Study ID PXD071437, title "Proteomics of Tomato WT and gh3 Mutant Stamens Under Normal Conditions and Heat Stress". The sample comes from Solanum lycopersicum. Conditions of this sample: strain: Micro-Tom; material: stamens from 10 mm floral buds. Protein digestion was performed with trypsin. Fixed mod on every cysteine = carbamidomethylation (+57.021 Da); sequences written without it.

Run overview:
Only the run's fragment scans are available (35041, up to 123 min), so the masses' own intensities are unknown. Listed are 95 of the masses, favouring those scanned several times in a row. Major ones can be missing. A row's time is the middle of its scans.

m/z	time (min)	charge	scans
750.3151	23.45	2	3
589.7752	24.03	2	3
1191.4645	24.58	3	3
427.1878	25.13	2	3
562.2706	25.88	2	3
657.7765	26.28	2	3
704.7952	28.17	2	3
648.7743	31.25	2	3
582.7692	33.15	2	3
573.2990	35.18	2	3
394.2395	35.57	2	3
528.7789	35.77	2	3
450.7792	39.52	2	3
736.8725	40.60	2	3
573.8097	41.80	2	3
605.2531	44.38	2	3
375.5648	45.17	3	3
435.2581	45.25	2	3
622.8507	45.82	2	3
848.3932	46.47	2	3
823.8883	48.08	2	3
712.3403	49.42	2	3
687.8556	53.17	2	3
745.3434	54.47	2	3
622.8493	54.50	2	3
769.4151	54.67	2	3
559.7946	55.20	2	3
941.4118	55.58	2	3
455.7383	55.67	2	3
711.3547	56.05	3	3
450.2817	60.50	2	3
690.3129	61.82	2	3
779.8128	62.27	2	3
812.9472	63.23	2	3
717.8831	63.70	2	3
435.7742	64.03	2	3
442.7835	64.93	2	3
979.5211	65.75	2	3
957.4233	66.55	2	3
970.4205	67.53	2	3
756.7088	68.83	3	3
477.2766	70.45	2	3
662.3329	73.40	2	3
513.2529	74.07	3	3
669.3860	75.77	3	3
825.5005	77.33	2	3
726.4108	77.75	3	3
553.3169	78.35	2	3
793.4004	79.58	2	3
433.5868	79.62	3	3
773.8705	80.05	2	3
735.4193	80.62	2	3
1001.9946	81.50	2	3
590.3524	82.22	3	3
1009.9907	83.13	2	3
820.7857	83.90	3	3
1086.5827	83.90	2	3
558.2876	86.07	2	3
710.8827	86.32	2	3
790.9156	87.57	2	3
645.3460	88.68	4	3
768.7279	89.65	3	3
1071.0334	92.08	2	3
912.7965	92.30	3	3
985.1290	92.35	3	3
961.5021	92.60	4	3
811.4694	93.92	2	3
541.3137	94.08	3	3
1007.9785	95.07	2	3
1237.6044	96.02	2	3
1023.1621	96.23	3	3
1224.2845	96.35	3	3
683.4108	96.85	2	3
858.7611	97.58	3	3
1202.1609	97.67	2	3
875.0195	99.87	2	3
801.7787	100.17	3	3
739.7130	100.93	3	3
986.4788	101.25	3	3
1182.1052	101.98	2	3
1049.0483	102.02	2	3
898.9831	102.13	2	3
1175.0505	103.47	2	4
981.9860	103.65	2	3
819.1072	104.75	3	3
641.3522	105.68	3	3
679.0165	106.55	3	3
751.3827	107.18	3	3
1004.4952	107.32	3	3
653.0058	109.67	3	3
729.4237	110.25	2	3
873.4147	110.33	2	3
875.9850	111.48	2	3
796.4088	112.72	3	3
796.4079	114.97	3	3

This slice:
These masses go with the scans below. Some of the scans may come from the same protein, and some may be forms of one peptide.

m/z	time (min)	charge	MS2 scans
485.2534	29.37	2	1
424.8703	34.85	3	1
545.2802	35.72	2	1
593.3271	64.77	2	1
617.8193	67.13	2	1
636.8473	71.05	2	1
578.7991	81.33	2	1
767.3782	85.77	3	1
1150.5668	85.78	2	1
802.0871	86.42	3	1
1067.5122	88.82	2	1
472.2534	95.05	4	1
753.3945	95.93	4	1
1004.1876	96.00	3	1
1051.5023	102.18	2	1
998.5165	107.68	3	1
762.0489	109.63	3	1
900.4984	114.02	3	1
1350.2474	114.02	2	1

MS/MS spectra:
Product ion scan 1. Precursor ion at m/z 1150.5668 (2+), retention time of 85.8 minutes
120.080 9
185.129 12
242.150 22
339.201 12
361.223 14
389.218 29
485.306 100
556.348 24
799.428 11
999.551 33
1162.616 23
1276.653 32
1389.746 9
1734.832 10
Sequence: AIGFIDM(+15.99)M(+15.99)INYSLENAPLQK 0.99
Source protein: Enoyl-[acyl-carrier-protein] reductase [NADH], chloroplastic (LOC101252237, A0A3Q7IJL4)
Peak identities:
  485.306 y4
  999.551 y9
  1276.653 y11
  389.218 b4
  556.348 y5
  1162.616 y10
  242.150 b3
  361.223 a4
  185.129 b2
  339.201 int. PLQ
  799.428 y7
  1734.832 y15-CH4SO
  120.080 imm(F)
  1389.746 y12

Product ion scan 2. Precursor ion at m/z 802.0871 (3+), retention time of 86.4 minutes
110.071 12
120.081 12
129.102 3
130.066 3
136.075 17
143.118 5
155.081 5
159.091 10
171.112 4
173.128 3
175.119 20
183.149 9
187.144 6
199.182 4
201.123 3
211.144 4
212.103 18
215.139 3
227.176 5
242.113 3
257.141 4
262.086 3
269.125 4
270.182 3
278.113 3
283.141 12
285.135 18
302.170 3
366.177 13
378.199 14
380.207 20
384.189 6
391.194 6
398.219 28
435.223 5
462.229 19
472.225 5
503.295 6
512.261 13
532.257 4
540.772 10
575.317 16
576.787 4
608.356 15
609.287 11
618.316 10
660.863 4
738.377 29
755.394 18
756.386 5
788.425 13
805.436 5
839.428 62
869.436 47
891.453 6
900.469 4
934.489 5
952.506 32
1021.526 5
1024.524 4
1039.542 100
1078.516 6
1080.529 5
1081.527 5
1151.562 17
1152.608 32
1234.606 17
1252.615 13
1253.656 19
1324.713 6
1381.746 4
Sequence: HFLPIM(+15.99)NPGGATISLTYIASER 0.90
Source protein: Enoyl-[acyl-carrier-protein] reductase [NADH], chloroplastic (LOC101252237, A0A3Q7IJL4)
Peak identities:
  1039.542 y9
  839.428 y7
  869.436 b7
  952.506 y8
  738.377 y6
  398.219 b3
  175.119 y1
  380.207 b3-H2O
  462.229 y4
  755.394 b6
  285.135 b2
  212.103 int. NP
  1151.562 b11
  136.075 imm(Y)
  1234.606 b12-H2O
  575.317 y5
  608.356 b5
  378.199 b6(2+)
  512.261 b9(2+)
  1252.615 b12
  120.081 imm(F)
  283.141 int. PGGA
  110.071 imm(H)
  540.772 b10(2+)
  183.149 int. LP-CO
  187.144 int. TI-CO
  391.194 y3
  384.189 int. PGGAT
  1324.713 y12
  805.436 b7-CH4SO
  435.223 b7(2+)
  472.225 int. PIM(+15.99)N
  1081.527 b10 13C
  1021.526 y9-H2O
  934.489 y8-H2O
  155.081 int. PG
  1080.529 b10
  1381.746 y13
  532.257 b10-NH3(2+)
  211.144 int. LP
  269.125 int. NPG
  257.141 a2
  215.139 int. TI
  262.086 int. M(+15.99)N
  302.170 int. TIS
  201.123 int. IS
  173.128 int. IS-CO

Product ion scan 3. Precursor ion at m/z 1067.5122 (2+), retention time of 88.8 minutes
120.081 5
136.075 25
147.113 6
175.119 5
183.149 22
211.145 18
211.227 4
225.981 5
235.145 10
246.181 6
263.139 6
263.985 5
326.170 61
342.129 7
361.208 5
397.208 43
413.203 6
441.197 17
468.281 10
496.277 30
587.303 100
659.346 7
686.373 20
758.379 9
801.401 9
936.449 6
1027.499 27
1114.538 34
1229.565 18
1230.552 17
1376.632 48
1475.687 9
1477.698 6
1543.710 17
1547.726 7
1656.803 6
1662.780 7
Sequence: VYPLDAVFDSPEDVPEDVK 0.99
Source protein: Enoyl-[acyl-carrier-protein] reductase [NADH], chloroplastic (LOC101252237, A0A3Q7IJL4)
Peak identities:
  587.303 y5
  326.170 int. PLD
  1376.632 y12
  397.208 int. PLDA
  1114.538 y10
  496.277 int. PLDAV
  1027.499 y9
  136.075 imm(Y)
  183.149 int. PL-CO
  686.373 y6
  211.145 int. PL
  1229.565 y11
  441.197 int. PEDV
  235.145 a2
  1475.687 y13
  801.401 y7
  342.129 int. PED
  659.346 b6
  1547.726 b14
  936.449 y17(2+)
  147.113 y1
  263.139 b2
  246.181 y2
  120.081 imm(F)
  361.208 y3

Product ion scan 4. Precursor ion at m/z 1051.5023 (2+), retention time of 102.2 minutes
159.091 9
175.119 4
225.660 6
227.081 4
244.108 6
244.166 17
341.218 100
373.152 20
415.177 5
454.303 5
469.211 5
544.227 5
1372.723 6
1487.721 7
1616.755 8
Sequence: WGELEDDAEDLDFLLPPK 0.90
Source protein: Eukaryotic translation initiation factor 3 subunit G (LOC101263343, A0A3Q7HSR7)
Peak identities:
  341.218 y3
  373.152 b3
  244.166 y2
  159.091 imm(W)
  1616.755 y14
  1487.721 y13
  244.108 b2
  454.303 y4

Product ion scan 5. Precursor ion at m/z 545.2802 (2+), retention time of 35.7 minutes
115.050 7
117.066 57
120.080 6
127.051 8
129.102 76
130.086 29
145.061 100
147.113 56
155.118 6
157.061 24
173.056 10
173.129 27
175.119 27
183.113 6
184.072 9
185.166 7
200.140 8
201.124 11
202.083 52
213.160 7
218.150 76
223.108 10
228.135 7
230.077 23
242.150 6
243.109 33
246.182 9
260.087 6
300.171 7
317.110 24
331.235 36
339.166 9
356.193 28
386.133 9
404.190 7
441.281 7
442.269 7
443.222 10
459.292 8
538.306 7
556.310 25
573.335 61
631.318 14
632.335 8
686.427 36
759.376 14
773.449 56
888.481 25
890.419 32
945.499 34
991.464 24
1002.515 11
Sequence: SGGDSLNQIAK 0.99
Source protein: Eukaryotic translation initiation factor 3 subunit G (LOC101263343, A0A3Q7HSR7)
Peak identities:
  145.061 b2
  129.102 y1-H2O
  218.150 y2
  573.335 y5
  117.066 a2
  147.113 y1
  773.449 y7
  202.083 b3
  331.235 y3
  686.427 y6
  945.499 y9
  243.109 int. NQ
  130.086 y1-NH3
  356.193 int. LNQ
  888.481 y8
  556.310 y5-NH3
  317.110 b4
  230.077 int. GGD
  201.124 y2-NH3
  1002.515 y10
  173.056 int. GD
  443.222 int. SLNQ
  386.133 b5-H2O
  184.072 b3-H2O
  127.051 b2-H2O
  459.292 y4
  200.140 y2-H2O
  228.135 int. LN
  442.269 y4-NH3
  115.050 int. GG
  441.281 y4-H2O
  242.150 int. QI
  260.087 int. GDS
Probable second peptide in the scan: VTMQNLNDR, 2+, precursor 545.77. Ions: y1 175.119, y3 404.190, y5 631.318, y6 759.376, y7 890.419, y8 991.464

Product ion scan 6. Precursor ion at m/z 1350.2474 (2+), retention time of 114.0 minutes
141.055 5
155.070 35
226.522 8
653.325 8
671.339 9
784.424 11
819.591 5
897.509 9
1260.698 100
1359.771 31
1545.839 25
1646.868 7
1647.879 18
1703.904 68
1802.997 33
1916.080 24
Sequence: SLAAAGAEILVGTWVPALNIFETSLR 0.90
Source protein: Enoyl-[acyl-carrier-protein] reductase [NADH], chloroplastic (LOC101252237, A0A3Q7IJL4)
Peak identities:
  1260.698 y11
  1703.904 y15
  1802.997 y16
  1359.771 y12
  1545.839 y13
  1916.080 y17
  784.424 b9
  671.339 b8
  897.509 b10
  653.325 b8-H2O
  1646.868 y14

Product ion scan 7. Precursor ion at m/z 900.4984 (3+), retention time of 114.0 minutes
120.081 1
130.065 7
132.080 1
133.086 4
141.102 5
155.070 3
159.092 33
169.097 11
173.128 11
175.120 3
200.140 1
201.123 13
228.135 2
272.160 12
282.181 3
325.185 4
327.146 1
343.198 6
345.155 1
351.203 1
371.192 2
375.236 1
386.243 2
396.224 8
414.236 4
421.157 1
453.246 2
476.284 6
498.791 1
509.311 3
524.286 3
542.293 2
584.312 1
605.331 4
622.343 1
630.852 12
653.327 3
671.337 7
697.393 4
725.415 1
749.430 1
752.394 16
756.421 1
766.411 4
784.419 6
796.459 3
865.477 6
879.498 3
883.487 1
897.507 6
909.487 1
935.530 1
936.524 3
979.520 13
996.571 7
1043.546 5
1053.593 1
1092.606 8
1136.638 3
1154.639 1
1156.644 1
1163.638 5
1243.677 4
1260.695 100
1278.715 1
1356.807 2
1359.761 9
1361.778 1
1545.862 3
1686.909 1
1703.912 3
The same neutral mass as scan 6, at another charge and at about the same time. Recurring here: that scan's b8, b9, b10, y11, y12 and y15.
Sequence: SLAAAGAEILVGTWVPALNIFETSLR 0.99
Source protein: Enoyl-[acyl-carrier-protein] reductase [NADH], chloroplastic (LOC101252237, A0A3Q7IJL4)
Peak identities:
  1260.695 y11
  159.092 imm(W)
  752.394 y6
  979.520 y8
  201.123 b2
  630.852 y11(2+)
  272.160 b3
  173.128 a2
  169.097 int. PA
  1359.761 y12
  396.224 b5-H2O
  1092.606 y9
  671.337 b8
  996.571 b11
  865.477 y7
  343.198 b4
  784.419 b9
  897.507 b10
  476.284 y4
  1163.638 y10
  141.102 int. PA-CO
  1243.677 y11-NH3
  325.185 b4-H2O
  605.331 y5
  414.236 b5
  766.411 b9-H2O
  1136.638 b13-H2O
  509.311 int. PALNI
  1703.912 y15
  282.181 int. PAL
  879.498 b10-H2O
  653.327 b8-H2O
  524.286 b7-H2O
  175.120 y1
  228.135 int. LN
  542.293 b7
  371.192 int. GAEI
  453.246 b6-H2O
  386.243 a5
  375.236 y3
  1053.593 b12
  1154.639 b13
  345.155 int. GTW
  756.421 a9
  622.343 y11-NH3(2+)
  327.146 int. GTW-H2O
  200.140 int. LN-CO
  120.081 imm(F)

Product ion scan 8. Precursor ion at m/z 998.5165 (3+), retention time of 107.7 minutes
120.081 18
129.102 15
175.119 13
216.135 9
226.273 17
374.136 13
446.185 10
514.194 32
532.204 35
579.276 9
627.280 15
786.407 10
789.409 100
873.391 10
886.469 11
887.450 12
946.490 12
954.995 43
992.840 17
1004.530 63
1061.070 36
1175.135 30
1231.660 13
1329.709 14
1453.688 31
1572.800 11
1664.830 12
Sequence: (-17.03)-QDFGTIDILVHSLANGPEVSKPLSETSR 0.90
Source protein: Enoyl-[acyl-carrier-protein] reductase [NADH], chloroplastic (LOC101252237, A0A3Q7IJL4)
Peak identities:
  789.409 y7
  1004.530 y9
  954.995 y18(2+)
  1061.070 y20(2+)
  532.204 b5
  514.194 b5-H2O
  1175.135 y22(2+)
  120.081 imm(F)
  992.840 parent-NH3(3+)
  627.280 b6-H2O
  1329.709 y12
  1231.660 y23(2+)
  374.136 b3
  175.119 y1
  946.490 y18-NH3(2+)
  1664.830 b16
  886.469 y17(2+)
  786.407 y15(2+)
  873.391 b8
  216.135 int. SK
  579.276 y5

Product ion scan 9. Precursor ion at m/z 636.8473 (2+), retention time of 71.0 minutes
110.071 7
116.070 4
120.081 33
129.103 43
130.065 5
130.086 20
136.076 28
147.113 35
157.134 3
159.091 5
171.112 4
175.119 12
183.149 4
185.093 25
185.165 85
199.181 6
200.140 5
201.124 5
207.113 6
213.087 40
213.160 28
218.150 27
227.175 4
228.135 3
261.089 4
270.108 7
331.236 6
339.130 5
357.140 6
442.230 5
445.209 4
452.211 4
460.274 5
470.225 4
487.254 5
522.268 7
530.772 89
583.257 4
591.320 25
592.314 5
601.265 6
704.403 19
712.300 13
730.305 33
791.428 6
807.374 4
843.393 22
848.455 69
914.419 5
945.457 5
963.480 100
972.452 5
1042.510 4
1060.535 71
Sequence: VLPDGSLMEIAK 0.99
Source protein: Enoyl-[acyl-carrier-protein] reductase [NADH], chloroplastic (LOC101252237, A0A3Q7IJL4)
Peak identities:
  963.480 y9
  530.772 y10(2+)
  185.165 a2
  1060.535 y10
  848.455 y8
  129.103 y1-H2O
  213.087 int. PD
  147.113 y1
  213.160 b2
  218.150 y2
  185.093 int. PD-CO
  591.320 y5
  130.086 y1-NH3
  704.403 y6
  270.108 int. PDG
  357.140 int. PDGS
  601.265 int. PDGSLM
  791.428 y7
  331.236 y3
  200.140 y2-H2O
  460.274 y4
  201.124 y2-NH3
  470.225 int. PDGSL
  261.089 int. ME
  445.209 int. MEIA

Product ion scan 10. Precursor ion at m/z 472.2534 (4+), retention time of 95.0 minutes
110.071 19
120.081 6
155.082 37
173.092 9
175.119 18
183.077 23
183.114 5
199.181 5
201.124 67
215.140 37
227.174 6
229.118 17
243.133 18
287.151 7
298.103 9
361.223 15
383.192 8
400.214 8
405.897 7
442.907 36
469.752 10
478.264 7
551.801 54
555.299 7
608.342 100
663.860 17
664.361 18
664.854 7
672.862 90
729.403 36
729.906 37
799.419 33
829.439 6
Sequence: EADLLELFRPFGHVSR 0.99
Source protein: Eukaryotic translation initiation factor 3 subunit G (LOC101263343, A0A3Q7HSR7)
Peak identities:
  608.342 y10(2+)
  672.862 y11(2+)
  201.124 int. DL-CO
  551.801 y9(2+)
  729.906 y12(2+) 13C
  215.140 int. LE-CO
  729.403 y12(2+)
  799.419 y7
  183.077 b2-H2O
  110.071 imm(H)
  175.119 y1
  664.361 y11-H2O(2+) 13C
  243.133 int. LE
  663.860 y11-H2O(2+)
  229.118 int. DL
  361.223 y3
  469.752 y8-NH3(2+)
  298.103 b3-H2O
  173.092 a2
  400.214 y7(2+)
  478.264 y8(2+)
  405.897 y10(3+)
  555.299 y5
  120.081 imm(F)
  227.174 int. LL
  199.181 int. LL-CO

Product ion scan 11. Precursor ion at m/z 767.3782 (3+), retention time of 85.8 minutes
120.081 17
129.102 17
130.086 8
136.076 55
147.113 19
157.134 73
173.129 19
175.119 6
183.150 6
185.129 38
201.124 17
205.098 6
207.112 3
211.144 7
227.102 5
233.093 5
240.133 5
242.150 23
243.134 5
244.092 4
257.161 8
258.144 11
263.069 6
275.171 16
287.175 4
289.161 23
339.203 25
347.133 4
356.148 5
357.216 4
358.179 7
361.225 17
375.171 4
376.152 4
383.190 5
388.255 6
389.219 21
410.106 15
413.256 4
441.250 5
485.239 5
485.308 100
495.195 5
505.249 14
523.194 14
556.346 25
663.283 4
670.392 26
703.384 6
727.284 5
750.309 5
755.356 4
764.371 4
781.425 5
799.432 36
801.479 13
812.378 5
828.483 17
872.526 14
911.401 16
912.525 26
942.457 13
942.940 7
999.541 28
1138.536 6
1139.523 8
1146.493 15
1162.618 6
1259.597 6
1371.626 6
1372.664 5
The same neutral mass as scan 1, at another charge and at about the same time. The peaks in common include scan 1's b2, b3, b4, y4, y5, y7, y9 and y10.
Sequence: AIGFIDM(+15.99)M(+15.99)INYSLENAPLQK 0.99
Source protein: Enoyl-[acyl-carrier-protein] reductase [NADH], chloroplastic (LOC101252237, A0A3Q7IJL4)
Peak identities:
  485.308 y4
  157.134 a2
  136.076 imm(Y)
  185.129 b2
  799.432 y7
  999.541 y9
  670.392 y6
  339.203 int. PLQ
  556.346 y5
  242.150 b3
  389.219 b4
  173.129 int. SL-CO
  147.113 y1
  129.102 y1-H2O
  361.225 a4
  120.081 imm(F)
  201.124 int. SL
  911.401 b8
  275.171 y2
  410.106 int. DM(+15.99)M(+15.99)
  258.144 y2-NH3
  130.086 y1-NH3
  257.161 y2-H2O
  211.144 int. PL
  388.255 y3
  263.069 int. DM(+15.99)
  1138.536 b10
  183.150 int. PL-CO
  205.098 int. GF
  1162.618 y10
  243.134 int. LE
  781.425 y7-H2O
  244.092 int. EN
  764.371 b7
  376.152 int. IDM(+15.99)
  375.171 int. M(+15.99)IN

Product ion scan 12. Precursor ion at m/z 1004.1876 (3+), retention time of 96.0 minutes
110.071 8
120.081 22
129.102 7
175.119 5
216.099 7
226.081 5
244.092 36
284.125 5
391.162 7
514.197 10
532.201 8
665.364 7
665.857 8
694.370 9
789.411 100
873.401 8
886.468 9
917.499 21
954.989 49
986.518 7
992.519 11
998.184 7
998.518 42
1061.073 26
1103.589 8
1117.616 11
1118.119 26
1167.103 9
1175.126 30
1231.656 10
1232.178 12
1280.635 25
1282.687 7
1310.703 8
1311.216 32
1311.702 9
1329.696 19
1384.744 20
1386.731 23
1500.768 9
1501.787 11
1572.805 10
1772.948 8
Relative to scan 8, this peptide measures about 17.01 Da heavier. Shared peaks include scan 8's y1, y7, y12, y17(2+), y18(2+), y20(2+), y22(2+) and y23(2+).
Sequence: QDFGTIDILVHSLANGPEVSKPLSETSR 0.99
Source protein: Enoyl-[acyl-carrier-protein] reductase [NADH], chloroplastic (LOC101252237, A0A3Q7IJL4)
Peak identities:
  789.411 y7
  954.989 y18(2+)
  998.518 parent-NH3(3+)
  244.092 b2
  1175.126 y22(2+)
  1061.073 y20(2+)
  1118.119 y21(2+) 13C
  1386.731 y13
  120.081 imm(F)
  917.499 y8
  1329.696 y12
  1117.616 y21(2+)
  1231.656 y23(2+)
  886.468 y17(2+)
  1311.702 y12-H2O
  1500.768 y14
  110.071 imm(H)
  1310.703 y25(2+)
  873.401 b8-NH3
  1103.589 y10
  532.201 b5-NH3
  216.099 a2
  986.518 y9-H2O
  391.162 b3
  998.184 parent-H2O(3+)
  665.364 y12(2+)
  226.081 b2-H2O
  175.119 y1
  284.125 int. GPE

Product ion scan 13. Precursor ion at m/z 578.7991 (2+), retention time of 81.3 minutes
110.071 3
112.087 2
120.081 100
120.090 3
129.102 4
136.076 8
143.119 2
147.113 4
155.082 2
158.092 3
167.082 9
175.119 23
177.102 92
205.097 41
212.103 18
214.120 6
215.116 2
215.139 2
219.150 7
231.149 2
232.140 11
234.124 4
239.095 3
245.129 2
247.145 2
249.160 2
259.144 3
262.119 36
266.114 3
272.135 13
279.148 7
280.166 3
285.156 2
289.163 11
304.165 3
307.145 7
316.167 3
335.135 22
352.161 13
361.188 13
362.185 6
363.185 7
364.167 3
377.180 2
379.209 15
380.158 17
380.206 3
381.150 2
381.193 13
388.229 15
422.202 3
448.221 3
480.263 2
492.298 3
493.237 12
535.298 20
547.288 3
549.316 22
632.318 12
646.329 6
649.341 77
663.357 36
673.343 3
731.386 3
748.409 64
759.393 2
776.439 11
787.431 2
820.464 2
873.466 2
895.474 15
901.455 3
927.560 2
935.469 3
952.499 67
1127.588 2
Sequence: GFGFVNFVNR 0.99
Source protein: Eukaryotic translation initiation factor 3 subunit G (LOC101263343, A0A3Q7HSR7)
Peak identities:
  120.081 imm(F)
  177.102 a2
  649.341 y5
  952.499 y8
  748.409 y6
  205.097 b2
  262.119 b3
  175.119 y1
  535.298 y4
  388.229 y3
  895.474 y7
  361.188 int. FVN
  272.135 y2-NH3
  632.318 y5-NH3
  289.163 y2
  219.150 int. FV-CO
  214.120 int. VN
  234.124 a3
  935.469 y8-NH3
  158.092 y1-NH3
  731.386 y6-NH3
  304.165 int. GFV
  247.145 int. FV
  112.087 imm(R-NH3)

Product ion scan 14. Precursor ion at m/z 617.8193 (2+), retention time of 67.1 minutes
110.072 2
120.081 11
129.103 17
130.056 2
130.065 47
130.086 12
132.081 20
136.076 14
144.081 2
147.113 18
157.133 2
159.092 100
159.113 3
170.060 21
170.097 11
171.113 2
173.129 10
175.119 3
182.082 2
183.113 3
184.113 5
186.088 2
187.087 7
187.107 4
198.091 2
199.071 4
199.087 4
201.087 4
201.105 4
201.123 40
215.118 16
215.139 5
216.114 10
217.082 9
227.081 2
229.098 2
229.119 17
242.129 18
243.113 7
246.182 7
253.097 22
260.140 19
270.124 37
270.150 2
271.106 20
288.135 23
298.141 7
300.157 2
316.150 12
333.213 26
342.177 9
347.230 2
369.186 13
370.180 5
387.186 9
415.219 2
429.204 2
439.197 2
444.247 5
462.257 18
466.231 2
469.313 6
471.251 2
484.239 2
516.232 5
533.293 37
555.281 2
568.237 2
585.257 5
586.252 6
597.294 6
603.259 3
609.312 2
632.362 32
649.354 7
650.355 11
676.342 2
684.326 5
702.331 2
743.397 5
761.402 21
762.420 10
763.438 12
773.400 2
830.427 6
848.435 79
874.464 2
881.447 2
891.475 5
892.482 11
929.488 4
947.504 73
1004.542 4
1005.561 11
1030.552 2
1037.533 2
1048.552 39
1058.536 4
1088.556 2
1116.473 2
Sequence: WTVSEVAESVK 0.99
Source protein: Enoyl-[acyl-carrier-protein] reductase [NADH], chloroplastic (LOC101252237, A0A3Q7IJL4)
Peak identities:
  159.092 imm(W)
  848.435 y8
  947.504 y9
  201.123 int. TV
  1048.552 y10
  270.124 b2-H2O
  533.293 y5
  632.362 y6
  333.213 y3
  288.135 b2
  761.402 y7
  260.140 a2
  462.257 y4
  147.113 y1
  129.103 y1-H2O
  229.119 int. EV
  130.086 y1-NH3
  316.150 int. VSE
  173.129 int. TV-CO
  387.186 int. SEVA
  217.082 int. SE
  298.141 int. VSE-H2O
  246.182 y2
  830.427 y8-H2O
  743.397 y7-H2O
  444.247 y4-H2O
  199.071 int. SE-H2O
  201.087 int. AE
  929.488 y9-H2O
  187.107 int. VS
  159.113 int. VS-CO
  183.113 int. TV-H2O
  415.219 int. VSEV
  609.312 parent-NH3(2+)
  300.157 int. EVA
  171.113 int. VA

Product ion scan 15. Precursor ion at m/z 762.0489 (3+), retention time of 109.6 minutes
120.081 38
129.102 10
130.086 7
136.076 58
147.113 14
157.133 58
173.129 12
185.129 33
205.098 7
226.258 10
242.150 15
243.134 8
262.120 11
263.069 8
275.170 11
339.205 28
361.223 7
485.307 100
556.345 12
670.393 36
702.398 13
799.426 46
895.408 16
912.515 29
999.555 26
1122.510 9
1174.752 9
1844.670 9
Relative to scan 11, this peptide measures about 15.99 Da lighter. The peaks in common include scan 11's b3, y1, y2, y4, y5, y6, y7 and y9. Shifted by that mass: scan 11's b8 to 895.408.
Sequence: AIGFIDMM(+15.99)INYSLENAPLQK 0.50 / AIGFIDM(+15.99)MINYSLENAPLQK 0.45
These differ only in where the modification sits.
Source protein: Enoyl-[acyl-carrier-protein] reductase [NADH], chloroplastic (LOC101252237, A0A3Q7IJL4)
Peak identities (top candidate):
  485.307 y4
  157.133 a2
  136.076 imm(Y)
  799.426 y7
  120.081 imm(F)
  670.393 y6
  185.129 b2
  912.515 y8
  339.205 int. PLQ
  999.555 y9
  895.408 b8
  242.150 b3
  147.113 y1
  556.345 y5
  275.170 y2
  129.102 y1-H2O
  243.134 int. LE
  205.098 int. GF
  130.086 y1-NH3

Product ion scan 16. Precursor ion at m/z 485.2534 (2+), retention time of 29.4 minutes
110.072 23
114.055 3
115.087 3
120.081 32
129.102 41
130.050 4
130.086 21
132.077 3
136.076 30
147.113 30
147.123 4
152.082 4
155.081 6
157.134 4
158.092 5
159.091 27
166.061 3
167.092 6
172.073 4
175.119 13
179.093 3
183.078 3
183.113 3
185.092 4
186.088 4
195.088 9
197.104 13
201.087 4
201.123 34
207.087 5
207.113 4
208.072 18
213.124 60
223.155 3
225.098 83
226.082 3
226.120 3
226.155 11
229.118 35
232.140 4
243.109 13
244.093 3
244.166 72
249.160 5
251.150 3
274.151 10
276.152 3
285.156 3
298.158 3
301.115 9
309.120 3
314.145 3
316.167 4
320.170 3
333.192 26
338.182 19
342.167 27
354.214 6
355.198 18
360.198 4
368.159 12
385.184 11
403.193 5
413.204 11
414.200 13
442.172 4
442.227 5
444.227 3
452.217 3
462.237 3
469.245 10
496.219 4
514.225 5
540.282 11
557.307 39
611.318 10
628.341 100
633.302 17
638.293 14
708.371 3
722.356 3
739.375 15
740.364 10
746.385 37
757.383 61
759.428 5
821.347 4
Sequence: (+42.01)-AVEAANQPK 0.99
Source protein: Eukaryotic translation initiation factor 3 subunit G (LOC101263343, A0A3Q7HSR7)
Peak identities:
  628.341 y6
  244.166 y2
  757.383 y7
  213.124 b2
  129.102 y1-H2O
  557.307 y5
  229.118 int. VE
  201.123 int. VE-CO
  147.113 y1
  342.167 b3
  130.086 y1-NH3
  355.198 y3-NH3
  739.375 y7-H2O
  243.109 int. NQ
  226.155 y2-H2O
  385.184 int. AANQ
  540.282 y5-NH3
  413.204 b4
  740.364 y7-NH3
  611.318 y6-NH3
  469.245 y4-NH3
  354.214 y3-H2O
  158.092 int. AN-CO
  201.087 int. EA
  186.088 int. AN
  183.078 int. EA-H2O
  226.120 int. QP
  314.145 int. ANQ
  114.055 b1
Probable second peptide in the scan: SHLGNEWK, 2+, precursor 485.74. Ions: b2 225.098, y2 333.192, b3 338.182, y3 462.237, y5 633.302, b6 638.293, y6 746.385

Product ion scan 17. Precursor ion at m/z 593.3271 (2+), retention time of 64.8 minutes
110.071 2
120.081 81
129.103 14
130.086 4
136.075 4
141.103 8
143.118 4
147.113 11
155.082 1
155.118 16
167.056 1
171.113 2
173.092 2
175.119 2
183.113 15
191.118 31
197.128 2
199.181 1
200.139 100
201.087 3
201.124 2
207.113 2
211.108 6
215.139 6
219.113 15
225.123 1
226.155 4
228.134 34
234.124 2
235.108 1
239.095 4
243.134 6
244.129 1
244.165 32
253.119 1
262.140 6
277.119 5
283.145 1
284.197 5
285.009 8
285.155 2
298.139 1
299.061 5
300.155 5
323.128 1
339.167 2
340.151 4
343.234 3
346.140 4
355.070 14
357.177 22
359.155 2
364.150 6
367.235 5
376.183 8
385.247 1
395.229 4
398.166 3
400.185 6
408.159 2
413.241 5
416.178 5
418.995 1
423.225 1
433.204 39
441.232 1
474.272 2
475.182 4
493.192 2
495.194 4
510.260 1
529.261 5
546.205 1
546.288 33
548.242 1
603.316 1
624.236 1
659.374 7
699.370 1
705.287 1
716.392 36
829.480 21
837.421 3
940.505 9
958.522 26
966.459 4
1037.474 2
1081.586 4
Sequence: GAVERRSWPK 0.35
Source protein: Eukaryotic translation initiation factor 3 subunit G (LOC101263343, A0A3Q7HSR7), if the peptide is right
Peak identities:
  200.139 a3
  228.134 b3
  244.165 y2
  958.522 y7
  357.177 b4
  829.480 y6
  129.103 y1-H2O
  147.113 y1
  940.505 y7-H2O
  300.155 int. AVE
  130.086 y1-NH3
  226.155 y2-H2O
  339.167 b4-H2O

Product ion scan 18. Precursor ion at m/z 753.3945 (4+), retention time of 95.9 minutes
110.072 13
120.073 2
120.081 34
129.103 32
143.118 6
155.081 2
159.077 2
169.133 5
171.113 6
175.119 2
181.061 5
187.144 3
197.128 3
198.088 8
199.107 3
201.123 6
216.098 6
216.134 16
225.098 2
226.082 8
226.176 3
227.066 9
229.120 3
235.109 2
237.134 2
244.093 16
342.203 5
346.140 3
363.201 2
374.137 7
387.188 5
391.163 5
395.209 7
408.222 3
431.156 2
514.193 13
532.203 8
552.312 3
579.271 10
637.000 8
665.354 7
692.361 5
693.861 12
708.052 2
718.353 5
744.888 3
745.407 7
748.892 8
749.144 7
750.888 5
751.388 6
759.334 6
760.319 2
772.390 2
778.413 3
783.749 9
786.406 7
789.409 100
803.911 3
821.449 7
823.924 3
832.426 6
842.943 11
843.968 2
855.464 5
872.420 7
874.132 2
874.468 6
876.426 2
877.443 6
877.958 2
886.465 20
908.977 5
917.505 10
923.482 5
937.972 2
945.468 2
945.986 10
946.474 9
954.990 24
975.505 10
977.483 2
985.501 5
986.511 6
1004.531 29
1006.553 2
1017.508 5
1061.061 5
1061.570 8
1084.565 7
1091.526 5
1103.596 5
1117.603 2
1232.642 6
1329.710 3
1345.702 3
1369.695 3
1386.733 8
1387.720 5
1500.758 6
Same neutral mass as scan 12, in a different charge state and at about the same time. Recurring here: that scan's y12, y12(2+), y13, y14, y17(2+), y18(2+), y20(2+) and y21(2+).
Sequence: QDFGTIDILVHSLANGPEVSKPLSETSR 0.99
Source protein: Enoyl-[acyl-carrier-protein] reductase [NADH], chloroplastic (LOC101252237, A0A3Q7IJL4)
Peak identities:
  789.409 y7
  120.081 imm(F)
  1004.531 y9
  954.990 y18(2+)
  886.465 y17(2+)
  216.134 int. SK
  244.093 b2
  110.072 imm(H)
  693.861 y13(2+)
  842.943 y16(2+)
  917.505 y8
  579.271 y5
  945.986 y18-H2O(2+)
  946.474 y18-NH3(2+)
  783.749 y22(3+)
  227.066 b2-NH3
  226.082 b2-H2O
  1386.733 y13
  637.000 y18(3+)
  532.203 b5-NH3
  1061.570 y20(2+) 13C
  748.892 parent-H2O(4+)
  786.406 y15(2+)
  665.354 y12(2+)
  374.137 b3-NH3
  395.209 y7(2+)
  821.449 y23(3+)
  872.420 b8-H2O
  749.144 parent-NH3(4+)
  745.407 y21(3+)
  1084.565 b10-H2O
  201.123 int. SL
  874.468 y25(3+) 13C
  751.388 y14(2+) 13C
  759.334 b7-H2O
  216.098 a2
  1232.642 y11
  1500.758 y14
  877.443 y17-H2O(2+)
  986.511 y9-H2O
  832.426 b16-H2O(2+)
  1103.596 y10
  985.501 b9-H2O
  342.203 int. IDI
  692.361 y6
  391.163 b3
  750.888 y14(2+)
  387.188 int. GTID
  1061.061 y20(2+)
  229.120 int. ID
  1329.710 y12
  552.312 y10(2+)
  803.911 b15-H2O(2+)
  1369.695 y13-NH3
  945.468 b18-H2O(2+)
  175.119 y1
  237.134 int. VH
  159.077 int. GT
  877.958 y17-NH3(2+)
  772.390 y7-NH3
  1117.603 y21(2+)
  431.156 b4-NH3
  874.132 y25(3+)
  760.319 b7-NH3
  363.201 y3
  155.081 int. GP
  225.098 int. HS

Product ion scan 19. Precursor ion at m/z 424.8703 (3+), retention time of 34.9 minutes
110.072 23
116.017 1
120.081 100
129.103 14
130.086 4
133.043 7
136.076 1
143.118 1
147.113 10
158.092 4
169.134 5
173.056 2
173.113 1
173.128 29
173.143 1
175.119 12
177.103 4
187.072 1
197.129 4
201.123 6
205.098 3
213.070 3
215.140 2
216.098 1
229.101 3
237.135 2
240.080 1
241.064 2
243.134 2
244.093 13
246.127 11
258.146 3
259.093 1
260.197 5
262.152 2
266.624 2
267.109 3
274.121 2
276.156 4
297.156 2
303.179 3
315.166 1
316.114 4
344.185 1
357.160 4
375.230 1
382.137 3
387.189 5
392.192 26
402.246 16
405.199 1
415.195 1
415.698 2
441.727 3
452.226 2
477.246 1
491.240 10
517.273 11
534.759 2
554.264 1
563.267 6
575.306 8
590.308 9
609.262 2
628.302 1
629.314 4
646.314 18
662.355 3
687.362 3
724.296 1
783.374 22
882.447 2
Sequence: FGDAVHEDVGAR 0.99
Source protein: Eukaryotic translation initiation factor 3 subunit G (LOC101263343, A0A3Q7HSR7)
Peak identities:
  120.081 imm(F)
  392.192 y7(2+)
  110.072 imm(H)
  783.374 y7
  646.314 y6
  402.246 y4
  244.093 int. GDA
  175.119 y1
  517.273 y5
  563.267 y11(2+)
  177.103 a2
  158.092 y1-NH3
  303.179 y3
  205.098 b2
  382.137 int. HED
  267.109 int. HE
  441.727 y8(2+)
  237.135 int. VH
  882.447 y8
  173.056 int. GD
  534.759 y10(2+)
  628.302 y6-H2O
  187.072 int. DA
  554.264 y11-H2O(2+)
  477.246 y9(2+)

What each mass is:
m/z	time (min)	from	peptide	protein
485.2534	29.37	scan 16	(+42.01)-AVEAANQPK	Eukaryotic translation initiation factor 3 subunit G (A0A3Q7HSR7)
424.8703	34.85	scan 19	FGDAVHEDVGAR	Eukaryotic translation initiation factor 3 subunit G (A0A3Q7HSR7)
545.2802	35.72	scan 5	SGGDSLNQIAK	Eukaryotic translation initiation factor 3 subunit G (A0A3Q7HSR7)
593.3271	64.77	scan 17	GAVERRSWPK (only a guess)	Eukaryotic translation initiation factor 3 subunit G (A0A3Q7HSR7), if the peptide is right
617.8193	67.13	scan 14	WTVSEVAESVK	Enoyl-[acyl-carrier-protein] reductase [NADH], chloroplastic (A0A3Q7IJL4)
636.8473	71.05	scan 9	VLPDGSLMEIAK	Enoyl-[acyl-carrier-protein] reductase [NADH], chloroplastic (A0A3Q7IJL4)
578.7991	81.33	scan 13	GFGFVNFVNR	Eukaryotic translation initiation factor 3 subunit G (A0A3Q7HSR7)
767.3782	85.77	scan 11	AIGFIDM(+15.99)M(+15.99)INYSLENAPLQK	Enoyl-[acyl-carrier-protein] reductase [NADH], chloroplastic (A0A3Q7IJL4)
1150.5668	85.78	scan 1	AIGFIDM(+15.99)M(+15.99)INYSLENAPLQK	Enoyl-[acyl-carrier-protein] reductase [NADH], chloroplastic (A0A3Q7IJL4)
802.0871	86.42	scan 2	HFLPIM(+15.99)NPGGATISLTYIASER	Enoyl-[acyl-carrier-protein] reductase [NADH], chloroplastic (A0A3Q7IJL4)
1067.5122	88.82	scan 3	VYPLDAVFDSPEDVPEDVK	Enoyl-[acyl-carrier-protein] reductase [NADH], chloroplastic (A0A3Q7IJL4)
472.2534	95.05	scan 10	EADLLELFRPFGHVSR	Eukaryotic translation initiation factor 3 subunit G (A0A3Q7HSR7)
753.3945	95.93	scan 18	QDFGTIDILVHSLANGPEVSKPLSETSR	Enoyl-[acyl-carrier-protein] reductase [NADH], chloroplastic (A0A3Q7IJL4)
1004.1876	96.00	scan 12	QDFGTIDILVHSLANGPEVSKPLSETSR	Enoyl-[acyl-carrier-protein] reductase [NADH], chloroplastic (A0A3Q7IJL4)
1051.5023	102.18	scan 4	WGELEDDAEDLDFLLPPK	Eukaryotic translation initiation factor 3 subunit G (A0A3Q7HSR7)
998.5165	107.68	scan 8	(-17.03)-QDFGTIDILVHSLANGPEVSKPLSETSR	Enoyl-[acyl-carrier-protein] reductase [NADH], chloroplastic (A0A3Q7IJL4)
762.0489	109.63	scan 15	AIGFIDMM(+15.99)INYSLENAPLQK (site uncertain)	Enoyl-[acyl-carrier-protein] reductase [NADH], chloroplastic (A0A3Q7IJL4)
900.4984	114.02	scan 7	SLAAAGAEILVGTWVPALNIFETSLR	Enoyl-[acyl-carrier-protein] reductase [NADH], chloroplastic (A0A3Q7IJL4)
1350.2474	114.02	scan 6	SLAAAGAEILVGTWVPALNIFETSLR	Enoyl-[acyl-carrier-protein] reductase [NADH], chloroplastic (A0A3Q7IJL4)

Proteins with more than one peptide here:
- Scans 1, 2, 3, 6, 7, 8, 9, 11, 12, 14, 15 and 18: 7 peptides of Enoyl-[acyl-carrier-protein] reductase [NADH], chloroplastic (LOC101252237, A0A3Q7IJL4). These scans cover residues 113-138, 147-177, 188-226, 246-267 and 317-336 of its 392 residues.
- Scans 4, 5, 10, 13, 16 and 19: 6 peptides of Eukaryotic translation initiation factor 3 subunit G (LOC101263343, A0A3Q7HSR7). These scans cover residues 2-10, 13-30, 84-95, 121-131, 227-242 and 256-265 of its 295 residues. Scan 17 may belong here too.